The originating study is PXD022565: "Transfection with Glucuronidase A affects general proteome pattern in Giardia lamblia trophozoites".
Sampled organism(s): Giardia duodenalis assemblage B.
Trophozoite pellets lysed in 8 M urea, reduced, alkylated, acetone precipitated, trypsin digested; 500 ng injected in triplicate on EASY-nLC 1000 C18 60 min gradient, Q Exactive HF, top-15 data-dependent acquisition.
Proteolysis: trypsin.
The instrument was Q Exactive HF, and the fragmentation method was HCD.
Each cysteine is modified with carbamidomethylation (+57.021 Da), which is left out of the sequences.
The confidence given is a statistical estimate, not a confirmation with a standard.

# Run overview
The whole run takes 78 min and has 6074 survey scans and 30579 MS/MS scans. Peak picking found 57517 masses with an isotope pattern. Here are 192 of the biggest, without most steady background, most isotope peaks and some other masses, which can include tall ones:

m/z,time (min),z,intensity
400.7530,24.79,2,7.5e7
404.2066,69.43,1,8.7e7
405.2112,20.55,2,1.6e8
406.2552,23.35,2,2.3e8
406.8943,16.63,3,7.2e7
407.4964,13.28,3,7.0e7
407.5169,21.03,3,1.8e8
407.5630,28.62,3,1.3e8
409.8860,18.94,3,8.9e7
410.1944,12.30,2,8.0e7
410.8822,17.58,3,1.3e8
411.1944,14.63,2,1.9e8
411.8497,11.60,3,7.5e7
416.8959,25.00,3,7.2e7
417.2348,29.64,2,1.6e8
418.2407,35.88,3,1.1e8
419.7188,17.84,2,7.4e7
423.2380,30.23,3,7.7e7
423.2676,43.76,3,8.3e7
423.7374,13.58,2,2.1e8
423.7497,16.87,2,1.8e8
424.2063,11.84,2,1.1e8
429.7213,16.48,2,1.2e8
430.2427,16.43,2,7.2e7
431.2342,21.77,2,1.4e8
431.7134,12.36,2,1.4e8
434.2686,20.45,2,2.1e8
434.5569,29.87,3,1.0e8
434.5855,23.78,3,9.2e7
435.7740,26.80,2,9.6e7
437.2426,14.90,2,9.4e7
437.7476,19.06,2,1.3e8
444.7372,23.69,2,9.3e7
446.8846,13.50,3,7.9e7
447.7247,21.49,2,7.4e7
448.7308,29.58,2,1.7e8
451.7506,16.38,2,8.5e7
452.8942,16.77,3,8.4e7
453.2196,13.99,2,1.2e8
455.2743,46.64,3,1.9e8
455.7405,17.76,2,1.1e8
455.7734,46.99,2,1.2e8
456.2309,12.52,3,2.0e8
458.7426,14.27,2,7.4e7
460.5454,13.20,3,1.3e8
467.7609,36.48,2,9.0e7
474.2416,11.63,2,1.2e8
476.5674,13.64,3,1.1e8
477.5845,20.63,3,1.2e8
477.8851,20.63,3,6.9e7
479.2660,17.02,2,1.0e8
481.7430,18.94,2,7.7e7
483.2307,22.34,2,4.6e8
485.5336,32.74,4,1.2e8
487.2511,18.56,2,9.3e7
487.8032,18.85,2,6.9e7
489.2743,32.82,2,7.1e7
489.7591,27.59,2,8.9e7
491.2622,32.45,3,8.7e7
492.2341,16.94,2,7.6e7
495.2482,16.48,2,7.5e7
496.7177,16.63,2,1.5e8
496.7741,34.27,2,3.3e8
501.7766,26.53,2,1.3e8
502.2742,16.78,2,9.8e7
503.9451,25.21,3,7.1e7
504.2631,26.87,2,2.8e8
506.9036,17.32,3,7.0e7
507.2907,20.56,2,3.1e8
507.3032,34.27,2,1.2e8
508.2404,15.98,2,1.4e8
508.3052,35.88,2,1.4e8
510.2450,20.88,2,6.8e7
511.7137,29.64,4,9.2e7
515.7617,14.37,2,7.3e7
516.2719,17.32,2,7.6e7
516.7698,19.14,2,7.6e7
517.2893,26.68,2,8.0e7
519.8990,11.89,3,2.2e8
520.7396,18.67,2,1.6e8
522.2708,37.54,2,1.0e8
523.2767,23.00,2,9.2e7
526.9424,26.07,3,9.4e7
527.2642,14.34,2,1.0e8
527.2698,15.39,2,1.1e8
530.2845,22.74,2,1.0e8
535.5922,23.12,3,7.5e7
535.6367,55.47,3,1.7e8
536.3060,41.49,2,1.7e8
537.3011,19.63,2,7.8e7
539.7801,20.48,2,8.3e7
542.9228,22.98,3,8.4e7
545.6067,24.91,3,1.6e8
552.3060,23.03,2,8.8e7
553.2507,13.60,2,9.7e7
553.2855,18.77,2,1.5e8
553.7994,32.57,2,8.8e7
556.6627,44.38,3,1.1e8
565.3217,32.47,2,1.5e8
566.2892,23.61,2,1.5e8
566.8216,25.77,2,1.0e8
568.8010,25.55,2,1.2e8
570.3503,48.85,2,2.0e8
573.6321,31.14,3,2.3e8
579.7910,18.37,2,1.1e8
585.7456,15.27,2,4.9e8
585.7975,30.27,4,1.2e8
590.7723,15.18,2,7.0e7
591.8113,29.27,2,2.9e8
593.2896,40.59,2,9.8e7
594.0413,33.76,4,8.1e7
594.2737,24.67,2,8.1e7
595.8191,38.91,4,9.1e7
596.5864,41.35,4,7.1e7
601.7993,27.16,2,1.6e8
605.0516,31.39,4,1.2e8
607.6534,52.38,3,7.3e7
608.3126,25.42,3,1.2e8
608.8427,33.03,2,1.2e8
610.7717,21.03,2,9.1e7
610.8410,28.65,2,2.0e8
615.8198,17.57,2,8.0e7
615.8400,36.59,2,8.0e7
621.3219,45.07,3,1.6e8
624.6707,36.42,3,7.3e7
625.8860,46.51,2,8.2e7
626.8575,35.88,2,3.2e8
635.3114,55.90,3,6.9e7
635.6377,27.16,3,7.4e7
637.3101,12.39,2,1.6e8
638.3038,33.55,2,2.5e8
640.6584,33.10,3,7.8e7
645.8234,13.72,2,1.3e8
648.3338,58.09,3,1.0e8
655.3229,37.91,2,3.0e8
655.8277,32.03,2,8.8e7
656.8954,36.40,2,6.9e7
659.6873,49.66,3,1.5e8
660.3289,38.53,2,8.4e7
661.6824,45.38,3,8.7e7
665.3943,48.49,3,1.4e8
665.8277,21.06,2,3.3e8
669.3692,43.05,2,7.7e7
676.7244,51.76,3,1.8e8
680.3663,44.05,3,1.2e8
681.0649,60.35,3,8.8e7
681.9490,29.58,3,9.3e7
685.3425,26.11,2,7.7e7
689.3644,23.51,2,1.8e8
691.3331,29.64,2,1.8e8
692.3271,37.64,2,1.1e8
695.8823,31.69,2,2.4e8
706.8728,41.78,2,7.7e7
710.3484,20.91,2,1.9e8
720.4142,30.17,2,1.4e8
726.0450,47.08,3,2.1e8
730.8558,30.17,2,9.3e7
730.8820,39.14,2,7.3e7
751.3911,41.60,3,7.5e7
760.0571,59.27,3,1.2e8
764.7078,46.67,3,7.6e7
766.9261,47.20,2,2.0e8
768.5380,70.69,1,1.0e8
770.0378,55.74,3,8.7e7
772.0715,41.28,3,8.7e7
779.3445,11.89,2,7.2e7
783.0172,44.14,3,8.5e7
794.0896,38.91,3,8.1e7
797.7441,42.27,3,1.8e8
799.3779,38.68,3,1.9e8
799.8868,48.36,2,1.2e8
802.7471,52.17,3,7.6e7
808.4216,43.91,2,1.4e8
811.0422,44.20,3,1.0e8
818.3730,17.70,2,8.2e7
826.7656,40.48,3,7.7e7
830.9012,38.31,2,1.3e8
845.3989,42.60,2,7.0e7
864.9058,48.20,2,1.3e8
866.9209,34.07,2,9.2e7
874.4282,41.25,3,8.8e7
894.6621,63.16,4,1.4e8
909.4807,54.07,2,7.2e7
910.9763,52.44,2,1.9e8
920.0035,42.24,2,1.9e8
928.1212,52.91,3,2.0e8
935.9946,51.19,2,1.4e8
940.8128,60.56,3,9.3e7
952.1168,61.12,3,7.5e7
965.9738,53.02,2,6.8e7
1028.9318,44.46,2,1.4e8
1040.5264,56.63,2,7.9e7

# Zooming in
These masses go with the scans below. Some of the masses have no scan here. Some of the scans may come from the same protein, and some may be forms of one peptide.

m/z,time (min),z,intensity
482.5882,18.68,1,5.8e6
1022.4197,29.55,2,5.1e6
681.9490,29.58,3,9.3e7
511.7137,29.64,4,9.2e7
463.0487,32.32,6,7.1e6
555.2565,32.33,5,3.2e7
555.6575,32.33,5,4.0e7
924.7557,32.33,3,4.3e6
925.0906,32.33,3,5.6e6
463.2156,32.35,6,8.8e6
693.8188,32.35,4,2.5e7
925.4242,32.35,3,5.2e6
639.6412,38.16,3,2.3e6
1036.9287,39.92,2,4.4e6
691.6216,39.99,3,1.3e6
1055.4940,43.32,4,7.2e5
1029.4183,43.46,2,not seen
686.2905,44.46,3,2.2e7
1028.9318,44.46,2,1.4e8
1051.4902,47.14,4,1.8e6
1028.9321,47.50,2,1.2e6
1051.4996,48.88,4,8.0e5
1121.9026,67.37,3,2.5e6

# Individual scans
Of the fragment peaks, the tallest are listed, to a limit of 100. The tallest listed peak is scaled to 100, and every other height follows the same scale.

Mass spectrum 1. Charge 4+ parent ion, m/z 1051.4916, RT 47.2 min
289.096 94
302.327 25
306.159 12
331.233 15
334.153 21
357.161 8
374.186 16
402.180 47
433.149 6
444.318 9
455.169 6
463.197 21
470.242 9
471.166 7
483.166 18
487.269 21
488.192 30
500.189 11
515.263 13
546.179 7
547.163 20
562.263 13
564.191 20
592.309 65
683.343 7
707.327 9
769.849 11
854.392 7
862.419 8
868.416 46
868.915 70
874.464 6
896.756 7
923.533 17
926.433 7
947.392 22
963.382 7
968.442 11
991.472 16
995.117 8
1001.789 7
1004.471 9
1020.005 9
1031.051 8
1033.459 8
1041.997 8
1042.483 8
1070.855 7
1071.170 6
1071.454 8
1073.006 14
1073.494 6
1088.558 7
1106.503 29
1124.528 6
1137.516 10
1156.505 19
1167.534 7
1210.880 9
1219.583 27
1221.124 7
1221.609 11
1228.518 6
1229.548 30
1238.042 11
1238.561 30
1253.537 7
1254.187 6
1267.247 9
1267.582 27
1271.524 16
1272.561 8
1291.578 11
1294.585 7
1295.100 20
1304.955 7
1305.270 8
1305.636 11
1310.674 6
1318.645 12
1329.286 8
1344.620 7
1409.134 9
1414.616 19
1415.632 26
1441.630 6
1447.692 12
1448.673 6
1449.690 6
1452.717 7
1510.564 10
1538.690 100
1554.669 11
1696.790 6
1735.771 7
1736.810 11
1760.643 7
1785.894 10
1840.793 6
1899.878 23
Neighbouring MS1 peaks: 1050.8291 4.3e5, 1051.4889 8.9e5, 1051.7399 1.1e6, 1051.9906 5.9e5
Interpretation: GCALLGMECHVCCPDHKDFKPIKEVIDECEEIIAK selected as M+2
Match confidence: high
Also possible: n/a
From: ornithine carbamoyltransferase (QR46_4600, A0A132NMX2)
Identified fragments: 289.096 b3; 402.180 b4; 1229.548 y30+++; 1106.503 y9; 1267.582 y31+++ M+1; 1219.583 y10; 487.269 a5; 991.472 y8; 374.186 a4; 331.233 y3; 515.263 b5; 1318.645 y11; 1447.692 y12; 1267.247 y31+++; 444.318 y4; 1031.051 y17++; 862.419 y7; 1304.955 y32+++; 1760.643 b15; 1221.124 y20++; 1088.558 y18++; 1228.518 b11

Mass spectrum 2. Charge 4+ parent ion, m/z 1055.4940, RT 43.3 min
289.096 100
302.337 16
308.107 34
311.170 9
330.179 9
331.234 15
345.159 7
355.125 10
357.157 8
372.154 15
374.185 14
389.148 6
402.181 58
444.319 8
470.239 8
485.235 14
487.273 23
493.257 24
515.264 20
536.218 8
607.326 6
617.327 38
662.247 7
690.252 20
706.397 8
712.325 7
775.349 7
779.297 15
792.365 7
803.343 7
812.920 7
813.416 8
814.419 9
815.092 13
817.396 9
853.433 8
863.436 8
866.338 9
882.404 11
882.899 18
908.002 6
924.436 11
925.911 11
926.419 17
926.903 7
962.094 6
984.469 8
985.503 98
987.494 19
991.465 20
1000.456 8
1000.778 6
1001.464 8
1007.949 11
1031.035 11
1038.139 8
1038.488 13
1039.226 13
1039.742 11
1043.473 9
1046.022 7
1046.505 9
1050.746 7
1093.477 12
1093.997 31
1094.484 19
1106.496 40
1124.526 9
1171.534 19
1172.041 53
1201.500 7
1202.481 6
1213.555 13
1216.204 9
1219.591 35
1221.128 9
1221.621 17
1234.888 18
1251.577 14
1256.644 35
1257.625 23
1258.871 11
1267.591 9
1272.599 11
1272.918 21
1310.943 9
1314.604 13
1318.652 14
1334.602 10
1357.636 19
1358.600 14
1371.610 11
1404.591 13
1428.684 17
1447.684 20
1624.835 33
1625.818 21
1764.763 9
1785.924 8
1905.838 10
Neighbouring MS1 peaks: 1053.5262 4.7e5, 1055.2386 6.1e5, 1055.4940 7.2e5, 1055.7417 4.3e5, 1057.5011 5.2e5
Interpretation: GCALLGM[Oxidation]ECHVCCPDHKDFKPIKEVIDECEEIIAK selected as M+2
Match confidence: high
Also possible: n/a
From: ornithine carbamoyltransferase (QR46_4600, A0A132NMX2)
Identified fragments: 289.096 b3; 402.181 b4; 1106.496 y9; 1219.591 y10; 991.465 y8; 1447.684 y12; 515.264 b5; 1357.636 b34+++; 1234.888 y30+++; 1221.621 y20++ M+1; 331.234 y3; 374.185 a4; 1318.652 y11; 1031.035 y17++; 1272.599 y31+++; 814.419 y20+++; 1221.128 y20++; 444.319 y4; 1785.924 y15; 345.159 internal-CAL; 1050.746 prec-NH3++++

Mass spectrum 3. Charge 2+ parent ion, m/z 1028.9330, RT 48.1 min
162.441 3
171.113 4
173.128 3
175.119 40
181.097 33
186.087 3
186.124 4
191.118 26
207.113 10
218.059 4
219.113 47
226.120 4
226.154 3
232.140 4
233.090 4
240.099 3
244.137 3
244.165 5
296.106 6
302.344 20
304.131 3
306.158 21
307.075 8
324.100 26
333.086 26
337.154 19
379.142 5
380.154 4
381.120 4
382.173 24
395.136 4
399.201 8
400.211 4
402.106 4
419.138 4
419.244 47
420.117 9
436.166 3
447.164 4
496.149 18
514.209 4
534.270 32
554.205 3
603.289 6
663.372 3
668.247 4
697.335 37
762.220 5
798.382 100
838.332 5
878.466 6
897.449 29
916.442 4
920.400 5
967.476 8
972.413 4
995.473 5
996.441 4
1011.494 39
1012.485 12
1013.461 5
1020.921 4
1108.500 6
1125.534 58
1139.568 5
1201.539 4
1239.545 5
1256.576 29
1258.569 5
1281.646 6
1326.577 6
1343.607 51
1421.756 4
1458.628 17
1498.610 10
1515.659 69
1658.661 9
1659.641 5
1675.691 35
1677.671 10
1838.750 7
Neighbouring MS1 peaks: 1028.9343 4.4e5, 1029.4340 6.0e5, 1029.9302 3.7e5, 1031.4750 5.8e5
Interpretation: FAYCGDSMNNVTYDLMR
Match confidence: very high
Also possible: n/a
From: ornithine carbamoyltransferase (QR46_4600, A0A132NMX2)
Identified fragments: 798.382 y6; 1515.659 y13; 1125.534 y9; 1343.607 y11; 419.244 y3; 219.113 b2; 175.119 y1; 1011.494 y8; 697.335 y5; 1675.691 y14; 534.270 y4; 1256.576 y10; 897.449 y7; 324.100 internal-YC; 191.118 a2; 333.086 internal-CGD; 382.173 b3; 306.158 y2; 496.149 internal-YCGD; 1458.628 y12; 1658.661 y14-NH3; 420.117 internal-CGDS; 1838.750 y15; 296.106 internal-YC-CO; 1108.500 y9-NH3; 1326.577 y11-NH3; 1239.545 y10-NH3; 381.120 internal-YCG; 395.136 internal-AYC; 218.059 internal-CG; 447.164 internal-SMNN

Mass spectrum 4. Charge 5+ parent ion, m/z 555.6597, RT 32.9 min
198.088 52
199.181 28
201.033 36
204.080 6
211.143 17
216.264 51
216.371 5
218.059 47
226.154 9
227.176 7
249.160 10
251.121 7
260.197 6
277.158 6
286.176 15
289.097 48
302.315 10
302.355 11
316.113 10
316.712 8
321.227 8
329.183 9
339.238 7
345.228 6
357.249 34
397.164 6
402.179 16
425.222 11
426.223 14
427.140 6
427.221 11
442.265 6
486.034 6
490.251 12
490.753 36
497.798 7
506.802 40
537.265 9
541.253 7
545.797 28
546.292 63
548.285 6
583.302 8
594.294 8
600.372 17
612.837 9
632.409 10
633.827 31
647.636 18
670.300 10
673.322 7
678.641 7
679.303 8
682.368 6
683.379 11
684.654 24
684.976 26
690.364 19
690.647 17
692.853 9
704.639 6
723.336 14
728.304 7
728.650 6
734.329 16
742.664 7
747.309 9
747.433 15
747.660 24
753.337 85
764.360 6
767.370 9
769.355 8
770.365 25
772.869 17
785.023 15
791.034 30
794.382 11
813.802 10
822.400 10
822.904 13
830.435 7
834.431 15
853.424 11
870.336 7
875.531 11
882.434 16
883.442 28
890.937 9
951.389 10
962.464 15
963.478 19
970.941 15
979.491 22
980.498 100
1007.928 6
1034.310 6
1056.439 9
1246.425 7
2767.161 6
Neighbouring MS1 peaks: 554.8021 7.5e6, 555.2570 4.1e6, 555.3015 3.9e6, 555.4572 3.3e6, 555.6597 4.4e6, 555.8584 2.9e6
Interpretation: GCALLGMECHVCCPDHKDFKPIK selected as M+2
Match confidence: very high
Also possible: n/a
From: ornithine carbamoyltransferase (QR46_4600, A0A132NMX2)
Identified fragments: 753.337 y18+++; 289.097 b3; 218.059 b2; 506.802 y8++; 357.249 y3; 791.034 y19+++; 647.636 y15+++; 772.869 y12++; 690.647 y16+++; 734.329 y17+++; 882.434 y14-NH3++; 402.179 b4; 747.433 y6; 970.941 y15++; 822.904 y13++ M+1; 875.531 y7; 632.409 y5; 822.400 y13++; 612.837 y10++; 890.937 y14++; 692.853 y11++; 316.712 y5++; 594.294 y14+++; 339.238 y3-H2O; 497.798 y8-H2O++; 427.140 internal-ECH; 260.197 y2; 764.360 y12-NH3++; 397.164 internal-CHV

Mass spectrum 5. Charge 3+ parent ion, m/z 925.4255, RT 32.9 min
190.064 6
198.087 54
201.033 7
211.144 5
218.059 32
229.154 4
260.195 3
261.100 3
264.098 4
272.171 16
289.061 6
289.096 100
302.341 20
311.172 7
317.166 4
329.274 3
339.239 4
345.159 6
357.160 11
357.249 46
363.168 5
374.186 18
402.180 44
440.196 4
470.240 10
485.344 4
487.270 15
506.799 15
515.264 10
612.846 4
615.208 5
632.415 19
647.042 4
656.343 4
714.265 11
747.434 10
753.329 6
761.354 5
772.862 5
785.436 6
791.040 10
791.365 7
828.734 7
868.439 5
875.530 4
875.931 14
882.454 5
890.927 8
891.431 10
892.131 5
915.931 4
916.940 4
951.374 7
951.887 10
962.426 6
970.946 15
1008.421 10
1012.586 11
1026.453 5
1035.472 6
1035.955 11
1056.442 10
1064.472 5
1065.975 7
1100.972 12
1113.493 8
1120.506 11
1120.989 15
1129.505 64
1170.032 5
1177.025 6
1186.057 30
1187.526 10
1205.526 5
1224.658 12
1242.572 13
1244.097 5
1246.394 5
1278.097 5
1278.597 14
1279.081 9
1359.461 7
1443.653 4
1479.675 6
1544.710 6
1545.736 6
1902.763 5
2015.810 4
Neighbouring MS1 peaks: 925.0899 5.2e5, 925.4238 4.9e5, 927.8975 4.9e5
Interpretation: GCALLGMECHVCCPDHKDFKPIK selected as M+2
Match confidence: very high
Also possible: n/a
From: ornithine carbamoyltransferase (QR46_4600, A0A132NMX2)
Identified fragments: 289.096 b3; 1129.505 y18++; 357.249 y3; 402.180 b4; 218.059 b2; 1186.057 y19++; 632.415 y5; 374.186 a4; 487.270 a5; 506.799 y8++; 970.946 y15++; 1120.989 y18-NH3++; 1278.597 y21++ M+1; 1242.572 y20++; 1100.972 y17++; 1224.658 y10; 1012.586 y8; 1120.506 y18-H2O++; 515.264 b5; 747.434 y6; 891.431 y14++ M+1; 890.927 y14++; 345.159 internal-CAL; 1544.710 y12; 1035.472 y16++; 1177.025 y19-H2O++; 190.064 a2; 962.426 y15-NH3++; 1278.097 y21++; 211.144 internal-PI; 1026.453 y16-H2O++; 772.862 y12++; 875.530 y7; 339.239 y3-H2O; 485.344 y4; 612.846 y10++; 260.195 y2; 261.100 a3

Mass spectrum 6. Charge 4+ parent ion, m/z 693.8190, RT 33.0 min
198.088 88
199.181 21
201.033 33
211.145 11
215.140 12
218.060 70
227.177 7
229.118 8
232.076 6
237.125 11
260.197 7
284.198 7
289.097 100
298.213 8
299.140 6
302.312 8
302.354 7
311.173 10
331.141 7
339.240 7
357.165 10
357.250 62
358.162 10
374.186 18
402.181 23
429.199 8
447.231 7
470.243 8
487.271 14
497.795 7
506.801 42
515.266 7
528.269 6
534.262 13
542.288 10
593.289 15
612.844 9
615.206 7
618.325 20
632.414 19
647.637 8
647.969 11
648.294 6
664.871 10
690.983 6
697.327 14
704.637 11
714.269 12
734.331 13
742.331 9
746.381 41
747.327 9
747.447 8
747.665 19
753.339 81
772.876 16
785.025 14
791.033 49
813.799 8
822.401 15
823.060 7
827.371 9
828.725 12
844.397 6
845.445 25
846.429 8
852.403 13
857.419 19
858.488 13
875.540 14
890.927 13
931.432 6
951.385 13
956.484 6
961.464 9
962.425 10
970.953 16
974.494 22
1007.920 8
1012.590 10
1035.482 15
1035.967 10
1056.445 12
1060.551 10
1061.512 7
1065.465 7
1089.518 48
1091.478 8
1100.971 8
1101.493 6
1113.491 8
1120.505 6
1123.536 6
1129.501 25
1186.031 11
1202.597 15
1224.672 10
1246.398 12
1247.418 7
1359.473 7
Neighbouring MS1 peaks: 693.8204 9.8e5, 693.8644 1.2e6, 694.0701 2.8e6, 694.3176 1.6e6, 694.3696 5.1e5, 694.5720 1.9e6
Interpretation: GCALLGMECHVCCPDHKDFKPIK
Match confidence: very high
Also possible: n/a
From: ornithine carbamoyltransferase (QR46_4600, A0A132NMX2)
Identified fragments: 289.097 b3; 753.339 y18+++; 218.060 b2; 357.250 y3; 791.033 y19+++; 506.801 y8++; 1129.501 y18++; 402.181 b4; 199.181 internal-LL-CO; 632.414 y5; 374.186 a4; 970.953 y15++; 772.876 y12++; 822.401 y13++; 1035.482 y16++; 875.540 y7; 487.271 a5; 852.403 y21+++; 734.331 y17+++; 890.927 y14++; 828.725 y20+++; 647.969 y15+++ M+1; 1186.031 y19++; 211.145 internal-PI; 1012.590 y8; 1224.672 y10; 962.425 y15-NH3++; 612.844 y10++; 647.637 y15+++; 747.447 y6; 298.213 internal-ALL; 260.197 y2; 515.266 b5; 227.177 internal-LL; 284.198 internal-LLG; 497.795 y8-H2O++; 339.240 y3-H2O; 232.076 internal-CA; 1120.505 y18-H2O++

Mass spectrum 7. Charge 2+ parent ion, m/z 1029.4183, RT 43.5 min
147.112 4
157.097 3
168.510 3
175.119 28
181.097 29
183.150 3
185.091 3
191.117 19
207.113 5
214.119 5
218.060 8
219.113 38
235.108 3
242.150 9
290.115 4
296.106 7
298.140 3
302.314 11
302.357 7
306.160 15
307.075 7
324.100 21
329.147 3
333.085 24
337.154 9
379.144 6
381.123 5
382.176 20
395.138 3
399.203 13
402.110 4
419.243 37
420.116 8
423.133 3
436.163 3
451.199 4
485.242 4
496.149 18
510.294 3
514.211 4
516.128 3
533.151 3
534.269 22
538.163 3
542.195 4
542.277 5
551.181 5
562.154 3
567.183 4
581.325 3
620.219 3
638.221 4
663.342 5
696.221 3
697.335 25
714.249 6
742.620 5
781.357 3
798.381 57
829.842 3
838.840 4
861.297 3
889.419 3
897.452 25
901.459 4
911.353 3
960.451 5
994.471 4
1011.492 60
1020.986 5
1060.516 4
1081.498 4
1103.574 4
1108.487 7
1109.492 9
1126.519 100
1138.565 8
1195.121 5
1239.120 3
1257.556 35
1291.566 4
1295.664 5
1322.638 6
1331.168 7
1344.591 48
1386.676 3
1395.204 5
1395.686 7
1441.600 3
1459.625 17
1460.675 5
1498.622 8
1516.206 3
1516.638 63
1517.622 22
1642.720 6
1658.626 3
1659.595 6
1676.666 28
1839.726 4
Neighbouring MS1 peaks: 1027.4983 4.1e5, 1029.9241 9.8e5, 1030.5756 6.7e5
Against scan 3, the neutral mass is about 0.97 Da heavier. Shared peaks include scan 3's y1, y2, y3, y4, y5, y6, y7 and y8. Moved by the same mass: that scan's y9 to 1126.519, y10 to 1257.556, y11 to 1344.591, y12 to 1459.625, y13 to 1516.638.
Interpretation: FAYCGDSMN[Deamidated]NVTYDLMR
Match confidence: very high
Also possible: n/a
From: ornithine carbamoyltransferase (QR46_4600, A0A132NMX2)
Identified fragments: 1126.519 y9; 1516.638 y13; 1011.492 y8; 798.381 y6; 1344.591 y11; 219.113 b2; 419.243 y3; 1257.556 y10; 1676.666 y14; 175.119 y1; 897.452 y7; 697.335 y5; 333.085 internal-CGD; 534.269 y4; 324.100 internal-YC; 382.176 b3; 191.117 a2; 496.149 internal-YCGD; 1459.625 y12; 306.160 y2; 1109.492 y9-NH3; 1498.622 y13-H2O; 218.060 internal-CG; 420.116 internal-CGDS; 296.106 internal-YC-CO; 714.249 b6; 207.113 internal-AY-CO; 381.123 internal-YCG; 214.119 internal-NV; 838.840 y14++; 994.471 y8-NH3; 1839.726 y15; 395.138 internal-AYC; 235.108 internal-AY; 329.147 internal-N[Deamidated]NV; 781.357 y6-NH3; 1441.600 y12-H2O; 829.842 y14-H2O++

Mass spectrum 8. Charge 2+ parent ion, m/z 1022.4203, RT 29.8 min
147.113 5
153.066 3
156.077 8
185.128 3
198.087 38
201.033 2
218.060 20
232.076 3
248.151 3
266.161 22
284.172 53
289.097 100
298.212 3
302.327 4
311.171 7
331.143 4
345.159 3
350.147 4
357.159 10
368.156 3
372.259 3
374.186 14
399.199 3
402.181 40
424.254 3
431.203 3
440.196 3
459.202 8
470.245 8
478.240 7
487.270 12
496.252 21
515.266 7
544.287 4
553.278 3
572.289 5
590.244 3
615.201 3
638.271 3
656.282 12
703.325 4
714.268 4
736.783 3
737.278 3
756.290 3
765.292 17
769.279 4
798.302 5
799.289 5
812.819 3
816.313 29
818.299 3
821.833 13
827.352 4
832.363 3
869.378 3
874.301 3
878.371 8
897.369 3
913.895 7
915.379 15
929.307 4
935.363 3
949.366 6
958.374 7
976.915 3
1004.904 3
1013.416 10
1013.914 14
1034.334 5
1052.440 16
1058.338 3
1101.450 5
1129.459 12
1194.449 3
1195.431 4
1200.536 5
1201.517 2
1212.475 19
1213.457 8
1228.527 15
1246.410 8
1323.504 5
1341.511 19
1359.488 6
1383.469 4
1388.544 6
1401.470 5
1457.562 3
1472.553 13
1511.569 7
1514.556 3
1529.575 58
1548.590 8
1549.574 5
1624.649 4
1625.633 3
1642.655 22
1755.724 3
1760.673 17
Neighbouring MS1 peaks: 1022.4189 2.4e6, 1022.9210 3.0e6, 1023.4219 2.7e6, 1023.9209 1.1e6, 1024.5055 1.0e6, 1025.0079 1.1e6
Against scan 6, the neutral mass is about 728.42 Da lighter. The peaks in common include scan 6's b2, b3, b4 and b5. Shifted by that mass, divided by the ion's charge: scan 6's y7 to 147.113 (y1 here), y8 to 284.172 (y2 here), y10 to 496.252 (y4 here), y18++ to 765.292 (y12++ here), y19++ to 821.833 (y13++ here).
Interpretation: GCALLGMECHVCCPDHK
Match confidence: very high
Also possible: n/a
From: ornithine carbamoyltransferase (QR46_4600, A0A132NMX2)
Identified fragments: 289.097 b3; 1529.575 y12; 284.172 y2; 402.181 b4; 816.313 y6; 266.161 y2-H2O; 1642.655 y13; 496.252 y4; 218.060 b2; 1341.511 y10; 1212.475 y9; 1760.673 b15; 765.292 y12++; 1052.440 y8; 915.379 y7; 1228.527 b11; 1013.914 prec-NH3++; 374.186 a4; 1472.553 y11; 821.833 y13++; 656.282 y5; 1129.459 b10; 487.270 a5; 1013.416 prec-H2O++; 1548.590 b13; 878.371 y14++; 1511.569 y12-H2O; 478.240 y4-H2O; 913.895 y15++; 515.266 b5; 949.366 b16++; 1323.504 y10-H2O; 799.289 y6-NH3; 1200.536 a11; 798.302 y6-H2O; 147.113 y1; 572.289 b6; 350.147 internal-PDH; 544.287 a6; 1624.649 y13-H2O; 703.325 b7; 1194.449 y9-H2O; 345.159 internal-CAL; 638.271 y5-H2O; 399.199 y3; 897.369 y7-H2O; 1625.633 y13-NH3; 737.278 y11++ M+1; 232.076 internal-CA; 869.378 y14-H2O++; 832.363 b8; 185.128 internal-AL; 736.783 y11++; 756.290 y12-H2O++; 298.212 internal-ALL

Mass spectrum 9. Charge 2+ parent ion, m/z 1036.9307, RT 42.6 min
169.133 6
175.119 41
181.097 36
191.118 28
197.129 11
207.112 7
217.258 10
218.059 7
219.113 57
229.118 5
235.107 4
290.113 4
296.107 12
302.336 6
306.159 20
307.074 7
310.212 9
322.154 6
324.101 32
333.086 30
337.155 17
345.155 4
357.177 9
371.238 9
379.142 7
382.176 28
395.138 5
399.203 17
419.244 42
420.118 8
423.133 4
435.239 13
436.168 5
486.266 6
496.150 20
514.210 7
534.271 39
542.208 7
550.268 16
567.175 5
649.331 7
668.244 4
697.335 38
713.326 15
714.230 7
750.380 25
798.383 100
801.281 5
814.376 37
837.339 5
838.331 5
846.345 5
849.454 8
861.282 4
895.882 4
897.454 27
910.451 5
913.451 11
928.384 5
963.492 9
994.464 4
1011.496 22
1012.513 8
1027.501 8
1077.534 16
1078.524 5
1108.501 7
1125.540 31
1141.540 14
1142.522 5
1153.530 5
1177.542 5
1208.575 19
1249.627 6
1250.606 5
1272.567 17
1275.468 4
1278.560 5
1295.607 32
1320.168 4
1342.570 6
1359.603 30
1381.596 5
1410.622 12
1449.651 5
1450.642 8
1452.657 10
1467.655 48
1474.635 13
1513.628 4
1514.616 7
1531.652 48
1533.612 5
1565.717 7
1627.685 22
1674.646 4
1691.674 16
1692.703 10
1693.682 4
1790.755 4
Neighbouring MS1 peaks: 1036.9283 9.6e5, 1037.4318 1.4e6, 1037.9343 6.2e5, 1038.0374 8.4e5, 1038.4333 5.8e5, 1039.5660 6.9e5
Compared with scan 3, this peptide measures about 16.00 Da heavier. The peaks in common include that scan's y2, y3, y4, y5, y6, y7, y8 and y9. Moved by the same mass: that scan's y10 to 1272.567, y11 to 1359.603, y12 to 1474.635, y13 to 1531.652, y14 to 1691.674.
Interpretation: FAYCGDSM[Oxidation]NNVTYDLMR
Match confidence: very high
Also possible: n/a
From: ornithine carbamoyltransferase (QR46_4600, A0A132NMX2)
Identified fragments: 798.383 y6; 219.113 b2; 1467.655 y13-CH4SO; 1531.652 y13; 419.244 y3; 175.119 y1; 534.271 y4; 697.335 y5; 1295.607 y11-CH4SO; 324.101 internal-YC; 1125.540 y9; 333.086 internal-CGD; 1359.603 y11; 191.118 a2; 382.176 b3; 897.454 y7; 1011.496 y8; 1627.685 y14-CH4SO; 306.159 y2; 496.150 internal-YCGD; 1208.575 y10-CH4SO; 1272.567 y10; 1691.674 y14; 1474.635 y12; 296.107 internal-YC-CO; 420.118 internal-CGDS; 514.210 a4; 1514.616 y13-NH3; 1108.501 y9-NH3; 218.059 internal-CG; 542.208 b4; 207.112 internal-AY-CO; 1342.570 y11-NH3; 846.345 y14++; 229.118 internal-DL; 395.138 internal-AYC; 801.281 b7; 837.339 y14-H2O++; 1275.468 b11; 235.107 internal-AY; 1790.755 y15-CH4SO; 1674.646 y14-NH3; 1513.628 y13-H2O; 994.464 y8-NH3

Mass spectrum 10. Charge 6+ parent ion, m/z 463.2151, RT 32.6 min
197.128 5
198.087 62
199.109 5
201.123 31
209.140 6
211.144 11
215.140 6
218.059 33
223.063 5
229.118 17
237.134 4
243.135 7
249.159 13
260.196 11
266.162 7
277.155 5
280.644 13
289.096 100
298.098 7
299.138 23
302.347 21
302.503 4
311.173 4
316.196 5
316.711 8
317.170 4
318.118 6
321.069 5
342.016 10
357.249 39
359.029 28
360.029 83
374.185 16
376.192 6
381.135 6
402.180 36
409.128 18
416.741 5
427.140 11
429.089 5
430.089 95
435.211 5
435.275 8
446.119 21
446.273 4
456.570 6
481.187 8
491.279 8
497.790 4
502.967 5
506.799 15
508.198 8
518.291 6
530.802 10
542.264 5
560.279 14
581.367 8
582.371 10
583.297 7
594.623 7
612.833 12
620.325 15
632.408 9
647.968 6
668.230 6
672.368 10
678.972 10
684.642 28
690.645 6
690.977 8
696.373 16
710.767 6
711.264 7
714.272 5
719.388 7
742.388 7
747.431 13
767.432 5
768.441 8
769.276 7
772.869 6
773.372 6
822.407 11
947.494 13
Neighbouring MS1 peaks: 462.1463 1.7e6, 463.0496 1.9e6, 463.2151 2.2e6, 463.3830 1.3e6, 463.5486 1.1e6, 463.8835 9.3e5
Interpretation: GCALLGMECHVCCPDHKDFKPIK selected as M+2
Match confidence: very high
Also possible: n/a
From: ornithine carbamoyltransferase (QR46_4600, A0A132NMX2)
Identified fragments: 289.096 b3; 357.249 y3; 402.180 b4; 218.059 b2; 409.128 internal-ECH-H2O; 374.185 a4; 506.799 y8++; 747.431 y6; 612.833 y10++; 260.196 y2; 822.407 y13++; 427.140 internal-ECH; 632.408 y5; 690.977 y16+++ M+1; 316.711 y5++; 773.372 y12++ M+1; 690.645 y16+++; 772.869 y12++; 497.790 y8-H2O++

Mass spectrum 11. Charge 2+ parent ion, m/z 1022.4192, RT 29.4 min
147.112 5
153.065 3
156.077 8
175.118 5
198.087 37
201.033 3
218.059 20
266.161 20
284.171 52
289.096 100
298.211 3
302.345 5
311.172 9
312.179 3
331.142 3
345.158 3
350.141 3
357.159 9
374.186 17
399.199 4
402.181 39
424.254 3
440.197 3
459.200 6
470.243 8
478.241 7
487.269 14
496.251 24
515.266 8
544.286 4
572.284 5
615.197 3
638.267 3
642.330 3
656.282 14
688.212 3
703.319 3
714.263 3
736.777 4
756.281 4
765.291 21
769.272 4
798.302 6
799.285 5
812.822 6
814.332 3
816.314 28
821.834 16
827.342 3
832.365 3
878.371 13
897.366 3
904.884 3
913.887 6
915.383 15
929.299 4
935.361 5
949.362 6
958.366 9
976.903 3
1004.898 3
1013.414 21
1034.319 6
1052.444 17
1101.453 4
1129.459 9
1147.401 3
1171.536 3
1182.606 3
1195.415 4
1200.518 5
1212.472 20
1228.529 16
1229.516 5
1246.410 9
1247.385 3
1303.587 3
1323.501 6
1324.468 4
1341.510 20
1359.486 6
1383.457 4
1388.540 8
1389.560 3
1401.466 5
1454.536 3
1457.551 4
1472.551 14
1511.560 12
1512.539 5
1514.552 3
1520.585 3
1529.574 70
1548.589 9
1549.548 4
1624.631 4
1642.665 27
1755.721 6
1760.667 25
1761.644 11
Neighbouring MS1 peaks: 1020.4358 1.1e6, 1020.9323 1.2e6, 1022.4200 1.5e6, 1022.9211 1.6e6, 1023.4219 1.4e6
Same precursor as scan 8 and at about the same time. Recurring here: scan 8's y11, y11++, y12, y12++, y13, y13++, y14++ and y15++.
Interpretation: GCALLGMECHVCCPDHK
Match confidence: very high
Also possible: n/a
From: ornithine carbamoyltransferase (QR46_4600, A0A132NMX2)
Identified fragments: 289.096 b3; 1529.574 y12; 284.171 y2; 402.181 b4; 816.314 y6; 1642.665 y13; 1760.667 b15; 496.251 y4; 1013.414 prec-H2O++; 765.291 y12++; 218.059 b2; 1341.510 y10; 266.161 y2-H2O; 1212.472 y9; 1052.444 y8; 374.186 a4; 821.834 y13++; 1228.529 b11; 915.383 y7; 1472.551 y11; 656.282 y5; 487.269 a5; 878.371 y14++; 1511.560 y12-H2O; 1129.459 b10; 1548.589 b13; 515.266 b5; 1388.540 b12; 478.241 y4-H2O; 798.302 y6-H2O; 949.362 b16++; 1323.501 y10-H2O; 913.887 y15++; 1755.721 y14; 812.822 y13-H2O++; 147.112 y1; 1512.539 y12-NH3; 572.284 b6; 799.285 y6-NH3; 399.199 y3; 756.281 y12-H2O++; 1324.468 y10-NH3; 736.777 y11++; 1624.631 y13-H2O; 703.319 b7; 832.365 b8; 298.211 internal-ALL; 638.267 y5-H2O; 345.158 internal-CAL; 1520.585 a13; 897.366 y7-H2O; 904.884 y15-H2O++; 1454.536 y11-H2O

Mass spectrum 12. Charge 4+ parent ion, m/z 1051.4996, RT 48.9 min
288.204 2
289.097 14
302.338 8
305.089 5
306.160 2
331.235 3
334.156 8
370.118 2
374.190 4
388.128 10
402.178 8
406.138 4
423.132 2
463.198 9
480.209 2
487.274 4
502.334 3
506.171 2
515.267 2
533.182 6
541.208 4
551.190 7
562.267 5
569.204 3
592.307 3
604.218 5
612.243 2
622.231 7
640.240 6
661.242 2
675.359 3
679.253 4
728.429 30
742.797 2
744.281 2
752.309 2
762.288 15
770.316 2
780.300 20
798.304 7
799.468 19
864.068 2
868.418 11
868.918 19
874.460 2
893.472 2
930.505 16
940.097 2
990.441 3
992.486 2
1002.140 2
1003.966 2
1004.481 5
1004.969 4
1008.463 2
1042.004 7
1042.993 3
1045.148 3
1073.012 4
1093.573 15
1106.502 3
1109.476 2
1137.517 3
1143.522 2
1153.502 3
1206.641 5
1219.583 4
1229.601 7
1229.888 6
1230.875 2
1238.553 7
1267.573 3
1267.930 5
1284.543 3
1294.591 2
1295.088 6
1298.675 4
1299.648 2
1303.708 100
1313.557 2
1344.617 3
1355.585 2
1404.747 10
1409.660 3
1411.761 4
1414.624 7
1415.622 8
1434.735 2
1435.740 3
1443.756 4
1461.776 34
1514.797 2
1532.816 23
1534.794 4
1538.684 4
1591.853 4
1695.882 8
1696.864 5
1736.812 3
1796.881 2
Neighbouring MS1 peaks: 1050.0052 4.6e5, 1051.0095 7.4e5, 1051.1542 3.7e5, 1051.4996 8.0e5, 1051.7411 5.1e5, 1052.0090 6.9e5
Interpretation: GCALLGMECHVCCPDHKDFKPIKEVIDECEEIIAK selected as M+2
Match confidence: low
Also possible: n/a
From: ornithine carbamoyltransferase (QR46_4600, A0A132NMX2), if the peptide is right
Identified fragments: 289.097 b3; 402.178 b4; 1219.583 y10; 331.235 y3; 1106.502 y9; 1313.557 b22++; 893.472 y15++; 515.267 b5

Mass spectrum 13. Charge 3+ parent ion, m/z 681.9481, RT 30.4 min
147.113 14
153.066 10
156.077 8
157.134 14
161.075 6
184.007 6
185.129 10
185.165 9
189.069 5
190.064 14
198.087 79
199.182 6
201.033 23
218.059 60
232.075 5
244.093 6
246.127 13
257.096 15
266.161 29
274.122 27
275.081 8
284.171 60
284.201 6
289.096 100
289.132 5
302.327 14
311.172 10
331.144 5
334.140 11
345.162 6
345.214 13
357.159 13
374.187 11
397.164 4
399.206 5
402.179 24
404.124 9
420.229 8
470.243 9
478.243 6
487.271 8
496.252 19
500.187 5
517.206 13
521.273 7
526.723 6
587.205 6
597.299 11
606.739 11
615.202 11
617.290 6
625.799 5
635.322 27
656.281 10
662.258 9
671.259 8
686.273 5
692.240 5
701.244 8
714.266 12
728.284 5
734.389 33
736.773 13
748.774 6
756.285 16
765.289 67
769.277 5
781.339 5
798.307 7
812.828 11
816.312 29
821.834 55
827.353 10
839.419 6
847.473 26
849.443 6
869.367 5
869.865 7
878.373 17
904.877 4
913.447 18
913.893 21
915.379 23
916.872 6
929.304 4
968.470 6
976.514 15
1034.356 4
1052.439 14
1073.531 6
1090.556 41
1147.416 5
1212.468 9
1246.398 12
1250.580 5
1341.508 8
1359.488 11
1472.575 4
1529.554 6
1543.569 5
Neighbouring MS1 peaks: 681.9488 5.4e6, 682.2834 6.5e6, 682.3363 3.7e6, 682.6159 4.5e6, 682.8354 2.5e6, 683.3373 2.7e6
Same neutral mass as scan 11, at another charge. The peaks in common include that scan's y8, y9, y10, y11++, y12++, y13++, y14++ and y15++.
Interpretation: GCALLGMECHVCCPDHK
Match confidence: very high
Also possible: n/a
From: ornithine carbamoyltransferase (QR46_4600, A0A132NMX2)
Identified fragments: 289.096 b3; 765.289 y12++; 218.059 b2; 284.171 y2; 821.834 y13++; 816.312 y6; 266.161 y2-H2O; 402.179 b4; 915.379 y7; 913.893 y15++; 496.252 y4; 878.373 y14++; 756.285 y12-H2O++; 147.113 y1; 190.064 a2; 1052.439 y8; 157.134 internal-AL-CO; 736.773 y11++; 812.828 y13-H2O++; 606.739 y9++; 374.187 a4; 656.281 y5; 185.129 internal-AL; 1212.468 y9; 662.258 y10-H2O++; 671.259 y10++; 1341.508 y10; 798.307 y6-H2O; 869.865 y14-NH3++; 478.243 y4-H2O; 526.723 y8++; 161.075 internal-GM-CO; 869.367 y14-H2O++; 189.069 internal-GM; 232.075 internal-CA; 397.164 internal-CHV
Likely co-fragmented peptide: LCNELVNTCIK, 2+, precursor 682.34. Ions: 274.122 b2; 420.229 y3; 517.206 b4; 521.273 y4; 635.322 y5; 734.389 y6; 847.473 y7; 976.514 y8; 1090.556 y9; 1250.580 y10

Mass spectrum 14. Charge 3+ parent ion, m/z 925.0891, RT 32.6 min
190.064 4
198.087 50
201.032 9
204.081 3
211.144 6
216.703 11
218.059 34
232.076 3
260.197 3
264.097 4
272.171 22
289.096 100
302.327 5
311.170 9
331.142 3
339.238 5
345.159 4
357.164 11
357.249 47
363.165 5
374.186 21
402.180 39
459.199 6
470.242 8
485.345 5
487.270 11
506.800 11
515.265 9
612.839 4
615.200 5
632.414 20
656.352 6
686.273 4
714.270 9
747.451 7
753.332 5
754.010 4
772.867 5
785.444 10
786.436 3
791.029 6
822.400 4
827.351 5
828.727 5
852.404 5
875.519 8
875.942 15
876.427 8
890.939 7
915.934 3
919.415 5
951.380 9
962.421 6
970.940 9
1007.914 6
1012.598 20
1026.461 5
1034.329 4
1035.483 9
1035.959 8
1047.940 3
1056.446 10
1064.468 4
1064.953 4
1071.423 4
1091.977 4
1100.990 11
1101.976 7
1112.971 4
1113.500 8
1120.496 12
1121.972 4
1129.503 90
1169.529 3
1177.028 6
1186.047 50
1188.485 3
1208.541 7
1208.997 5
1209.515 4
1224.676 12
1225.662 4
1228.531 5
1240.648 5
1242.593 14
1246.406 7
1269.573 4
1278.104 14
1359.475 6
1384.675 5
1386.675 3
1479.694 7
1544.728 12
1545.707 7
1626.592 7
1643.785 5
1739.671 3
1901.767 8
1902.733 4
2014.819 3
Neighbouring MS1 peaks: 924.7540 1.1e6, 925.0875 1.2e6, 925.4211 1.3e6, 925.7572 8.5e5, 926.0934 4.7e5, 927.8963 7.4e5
Interpretation: GCALLGMECHVCCPDHKDFKPIK selected as M+1
Match confidence: very high
Also possible: n/a
From: ornithine carbamoyltransferase (QR46_4600, A0A132NMX2)
Identified fragments: 289.096 b3; 1129.503 y18++; 1186.047 y19++; 357.249 y3; 402.180 b4; 218.059 b2; 374.186 a4; 1012.598 y8; 632.414 y5; 1242.593 y20++; 1278.104 y21++; 1224.676 y10; 1544.728 y12; 1120.496 y18-H2O++; 506.800 y8++; 487.270 a5; 1100.990 y17++; 1035.483 y16++; 515.265 b5; 970.940 y15++; 890.939 y14++; 747.451 y6; 1177.028 y19-H2O++; 962.421 y15-NH3++; 211.144 internal-PI; 485.345 y4; 772.867 y12++; 339.238 y3-H2O; 852.404 y21+++; 828.727 y20+++; 1643.785 y13; 1026.461 y16-H2O++; 1228.531 b11; 345.159 internal-CAL; 190.064 a2; 1091.977 y17-H2O++; 1269.573 y21-NH3++; 612.839 y10++; 822.400 y13++; 260.197 y2; 232.076 internal-CA; 204.081 internal-CA-CO

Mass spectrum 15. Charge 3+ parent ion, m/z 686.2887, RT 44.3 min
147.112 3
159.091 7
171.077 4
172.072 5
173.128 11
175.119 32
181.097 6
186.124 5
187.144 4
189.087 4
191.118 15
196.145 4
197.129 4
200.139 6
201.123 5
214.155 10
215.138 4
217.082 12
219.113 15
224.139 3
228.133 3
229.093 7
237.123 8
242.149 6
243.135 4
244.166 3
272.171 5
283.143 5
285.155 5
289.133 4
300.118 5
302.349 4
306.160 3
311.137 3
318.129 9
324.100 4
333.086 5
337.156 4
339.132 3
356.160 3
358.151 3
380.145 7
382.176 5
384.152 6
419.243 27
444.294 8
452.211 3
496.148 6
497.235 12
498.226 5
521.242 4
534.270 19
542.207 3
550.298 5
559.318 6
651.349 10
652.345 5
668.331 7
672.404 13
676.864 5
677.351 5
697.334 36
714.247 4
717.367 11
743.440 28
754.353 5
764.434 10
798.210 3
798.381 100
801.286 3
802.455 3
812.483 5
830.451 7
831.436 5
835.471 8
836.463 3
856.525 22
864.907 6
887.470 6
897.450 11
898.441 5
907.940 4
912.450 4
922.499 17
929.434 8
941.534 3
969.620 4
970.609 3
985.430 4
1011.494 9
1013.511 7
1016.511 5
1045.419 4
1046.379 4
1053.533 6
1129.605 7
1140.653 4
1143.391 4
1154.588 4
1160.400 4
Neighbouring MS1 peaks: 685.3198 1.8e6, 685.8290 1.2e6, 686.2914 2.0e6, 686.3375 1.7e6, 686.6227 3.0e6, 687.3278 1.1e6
Same neutral mass as scan 3, at another charge, but 4 min earlier. Shared peaks include that scan's y1, y2, y3, y4, y5, y6, y7 and y8.
Interpretation: FAYCGDSMNNVTYDLMR
Match confidence: very high
Also possible: n/a
From: ornithine carbamoyltransferase (QR46_4600, A0A132NMX2)
Identified fragments: 798.381 y6; 697.334 y5; 175.119 y1; 419.243 y3; 534.270 y4; 191.118 a2; 219.113 b2; 897.450 y7; 1011.494 y8; 380.145 internal-TYD; 496.148 internal-YCGD; 333.086 internal-CGD; 382.176 b3; 289.133 y2-NH3; 1143.391 b10-NH3; 1046.379 b9; 801.286 b7; 306.160 y2; 542.207 b4

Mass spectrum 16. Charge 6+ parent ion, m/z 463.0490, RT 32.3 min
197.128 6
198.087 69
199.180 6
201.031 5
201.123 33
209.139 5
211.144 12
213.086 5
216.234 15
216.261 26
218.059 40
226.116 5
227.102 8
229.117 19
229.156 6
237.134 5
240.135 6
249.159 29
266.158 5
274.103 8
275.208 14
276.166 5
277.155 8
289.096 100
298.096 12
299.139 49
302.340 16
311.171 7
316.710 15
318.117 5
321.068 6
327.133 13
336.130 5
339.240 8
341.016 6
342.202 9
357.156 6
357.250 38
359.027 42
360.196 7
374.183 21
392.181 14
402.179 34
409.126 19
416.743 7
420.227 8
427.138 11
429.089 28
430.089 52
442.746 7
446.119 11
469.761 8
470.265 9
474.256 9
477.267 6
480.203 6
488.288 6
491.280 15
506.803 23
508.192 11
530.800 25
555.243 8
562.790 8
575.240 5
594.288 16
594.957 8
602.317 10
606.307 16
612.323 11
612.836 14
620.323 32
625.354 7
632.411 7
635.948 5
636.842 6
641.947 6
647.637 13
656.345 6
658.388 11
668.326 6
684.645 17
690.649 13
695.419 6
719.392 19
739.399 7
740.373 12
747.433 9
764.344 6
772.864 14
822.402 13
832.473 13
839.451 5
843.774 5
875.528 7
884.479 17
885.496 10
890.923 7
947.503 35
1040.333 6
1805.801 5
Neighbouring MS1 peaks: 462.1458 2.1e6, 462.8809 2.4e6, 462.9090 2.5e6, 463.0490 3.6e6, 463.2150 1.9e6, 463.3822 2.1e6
Interpretation: GCALLGMECHVCCPDHKDFKPIK selected as M+1
Match confidence: very high
Also possible: n/a
From: ornithine carbamoyltransferase (QR46_4600, A0A132NMX2)
Identified fragments: 289.096 b3; 218.059 b2; 357.250 y3; 402.179 b4; 506.803 y8++; 374.183 a4; 409.126 internal-ECH-H2O; 594.288 y14+++; 316.710 y5++; 612.836 y10++; 772.864 y12++; 690.649 y16+++; 822.402 y13++; 647.637 y15+++; 427.138 internal-ECH; 747.433 y6; 339.240 y3-H2O; 632.411 y5; 875.528 y7; 890.923 y14++; 764.344 y12-NH3++

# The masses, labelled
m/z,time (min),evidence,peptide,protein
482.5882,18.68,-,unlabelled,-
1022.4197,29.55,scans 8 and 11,GCALLGMECHVCCPDHK,ornithine carbamoyltransferase (A0A132NMX2)
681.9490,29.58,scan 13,GCALLGMECHVCCPDHK,ornithine carbamoyltransferase (A0A132NMX2)
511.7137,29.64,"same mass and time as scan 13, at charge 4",GCALLGMECHVCCPDHK,ornithine carbamoyltransferase (A0A132NMX2)
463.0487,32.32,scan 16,GCALLGMECHVCCPDHKDFKPIK selected as M+1,ornithine carbamoyltransferase (A0A132NMX2)
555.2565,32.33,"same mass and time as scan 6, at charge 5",GCALLGMECHVCCPDHKDFKPIK,ornithine carbamoyltransferase (A0A132NMX2)
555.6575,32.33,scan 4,GCALLGMECHVCCPDHKDFKPIK selected as M+2,ornithine carbamoyltransferase (A0A132NMX2)
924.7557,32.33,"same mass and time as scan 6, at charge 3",GCALLGMECHVCCPDHKDFKPIK,ornithine carbamoyltransferase (A0A132NMX2)
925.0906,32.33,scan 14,GCALLGMECHVCCPDHKDFKPIK selected as M+1,ornithine carbamoyltransferase (A0A132NMX2)
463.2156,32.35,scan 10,GCALLGMECHVCCPDHKDFKPIK selected as M+2,ornithine carbamoyltransferase (A0A132NMX2)
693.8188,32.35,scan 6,GCALLGMECHVCCPDHKDFKPIK,ornithine carbamoyltransferase (A0A132NMX2)
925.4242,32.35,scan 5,GCALLGMECHVCCPDHKDFKPIK selected as M+2,ornithine carbamoyltransferase (A0A132NMX2)
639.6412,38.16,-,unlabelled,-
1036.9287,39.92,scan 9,FAYCGDSM[Oxidation]NNVTYDLMR,ornithine carbamoyltransferase (A0A132NMX2)
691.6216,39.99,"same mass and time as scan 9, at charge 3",FAYCGDSM[Oxidation]NNVTYDLMR,ornithine carbamoyltransferase (A0A132NMX2)
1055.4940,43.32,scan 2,GCALLGM[Oxidation]ECHVCCPDHKDFKPIKEVIDECEEIIAK selected as M+2,ornithine carbamoyltransferase (A0A132NMX2)
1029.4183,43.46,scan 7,FAYCGDSMN[Deamidated]NVTYDLMR,ornithine carbamoyltransferase (A0A132NMX2)
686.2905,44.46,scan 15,FAYCGDSMNNVTYDLMR,ornithine carbamoyltransferase (A0A132NMX2)
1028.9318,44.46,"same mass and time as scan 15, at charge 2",FAYCGDSMNNVTYDLMR,ornithine carbamoyltransferase (A0A132NMX2)
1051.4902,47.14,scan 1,GCALLGMECHVCCPDHKDFKPIKEVIDECEEIIAK selected as M+2,ornithine carbamoyltransferase (A0A132NMX2)
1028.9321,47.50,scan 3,FAYCGDSMNNVTYDLMR,ornithine carbamoyltransferase (A0A132NMX2)
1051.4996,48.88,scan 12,GCALLGMECHVCCPDHKDFKPIKEVIDECEEIIAK selected as M+2 (uncertain),"ornithine carbamoyltransferase (A0A132NMX2), if the peptide is right"
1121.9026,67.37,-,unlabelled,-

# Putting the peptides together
- Scans 1, 2, 3, 4, 5, 6, 7, 8, 9, 10, 11, 13, 14, 15 and 16: 4 peptides of ornithine carbamoyltransferase (QR46_4600, A0A132NMX2). These scans cover residues 181-232 of its 345 residues. Scan 12 may belong here too.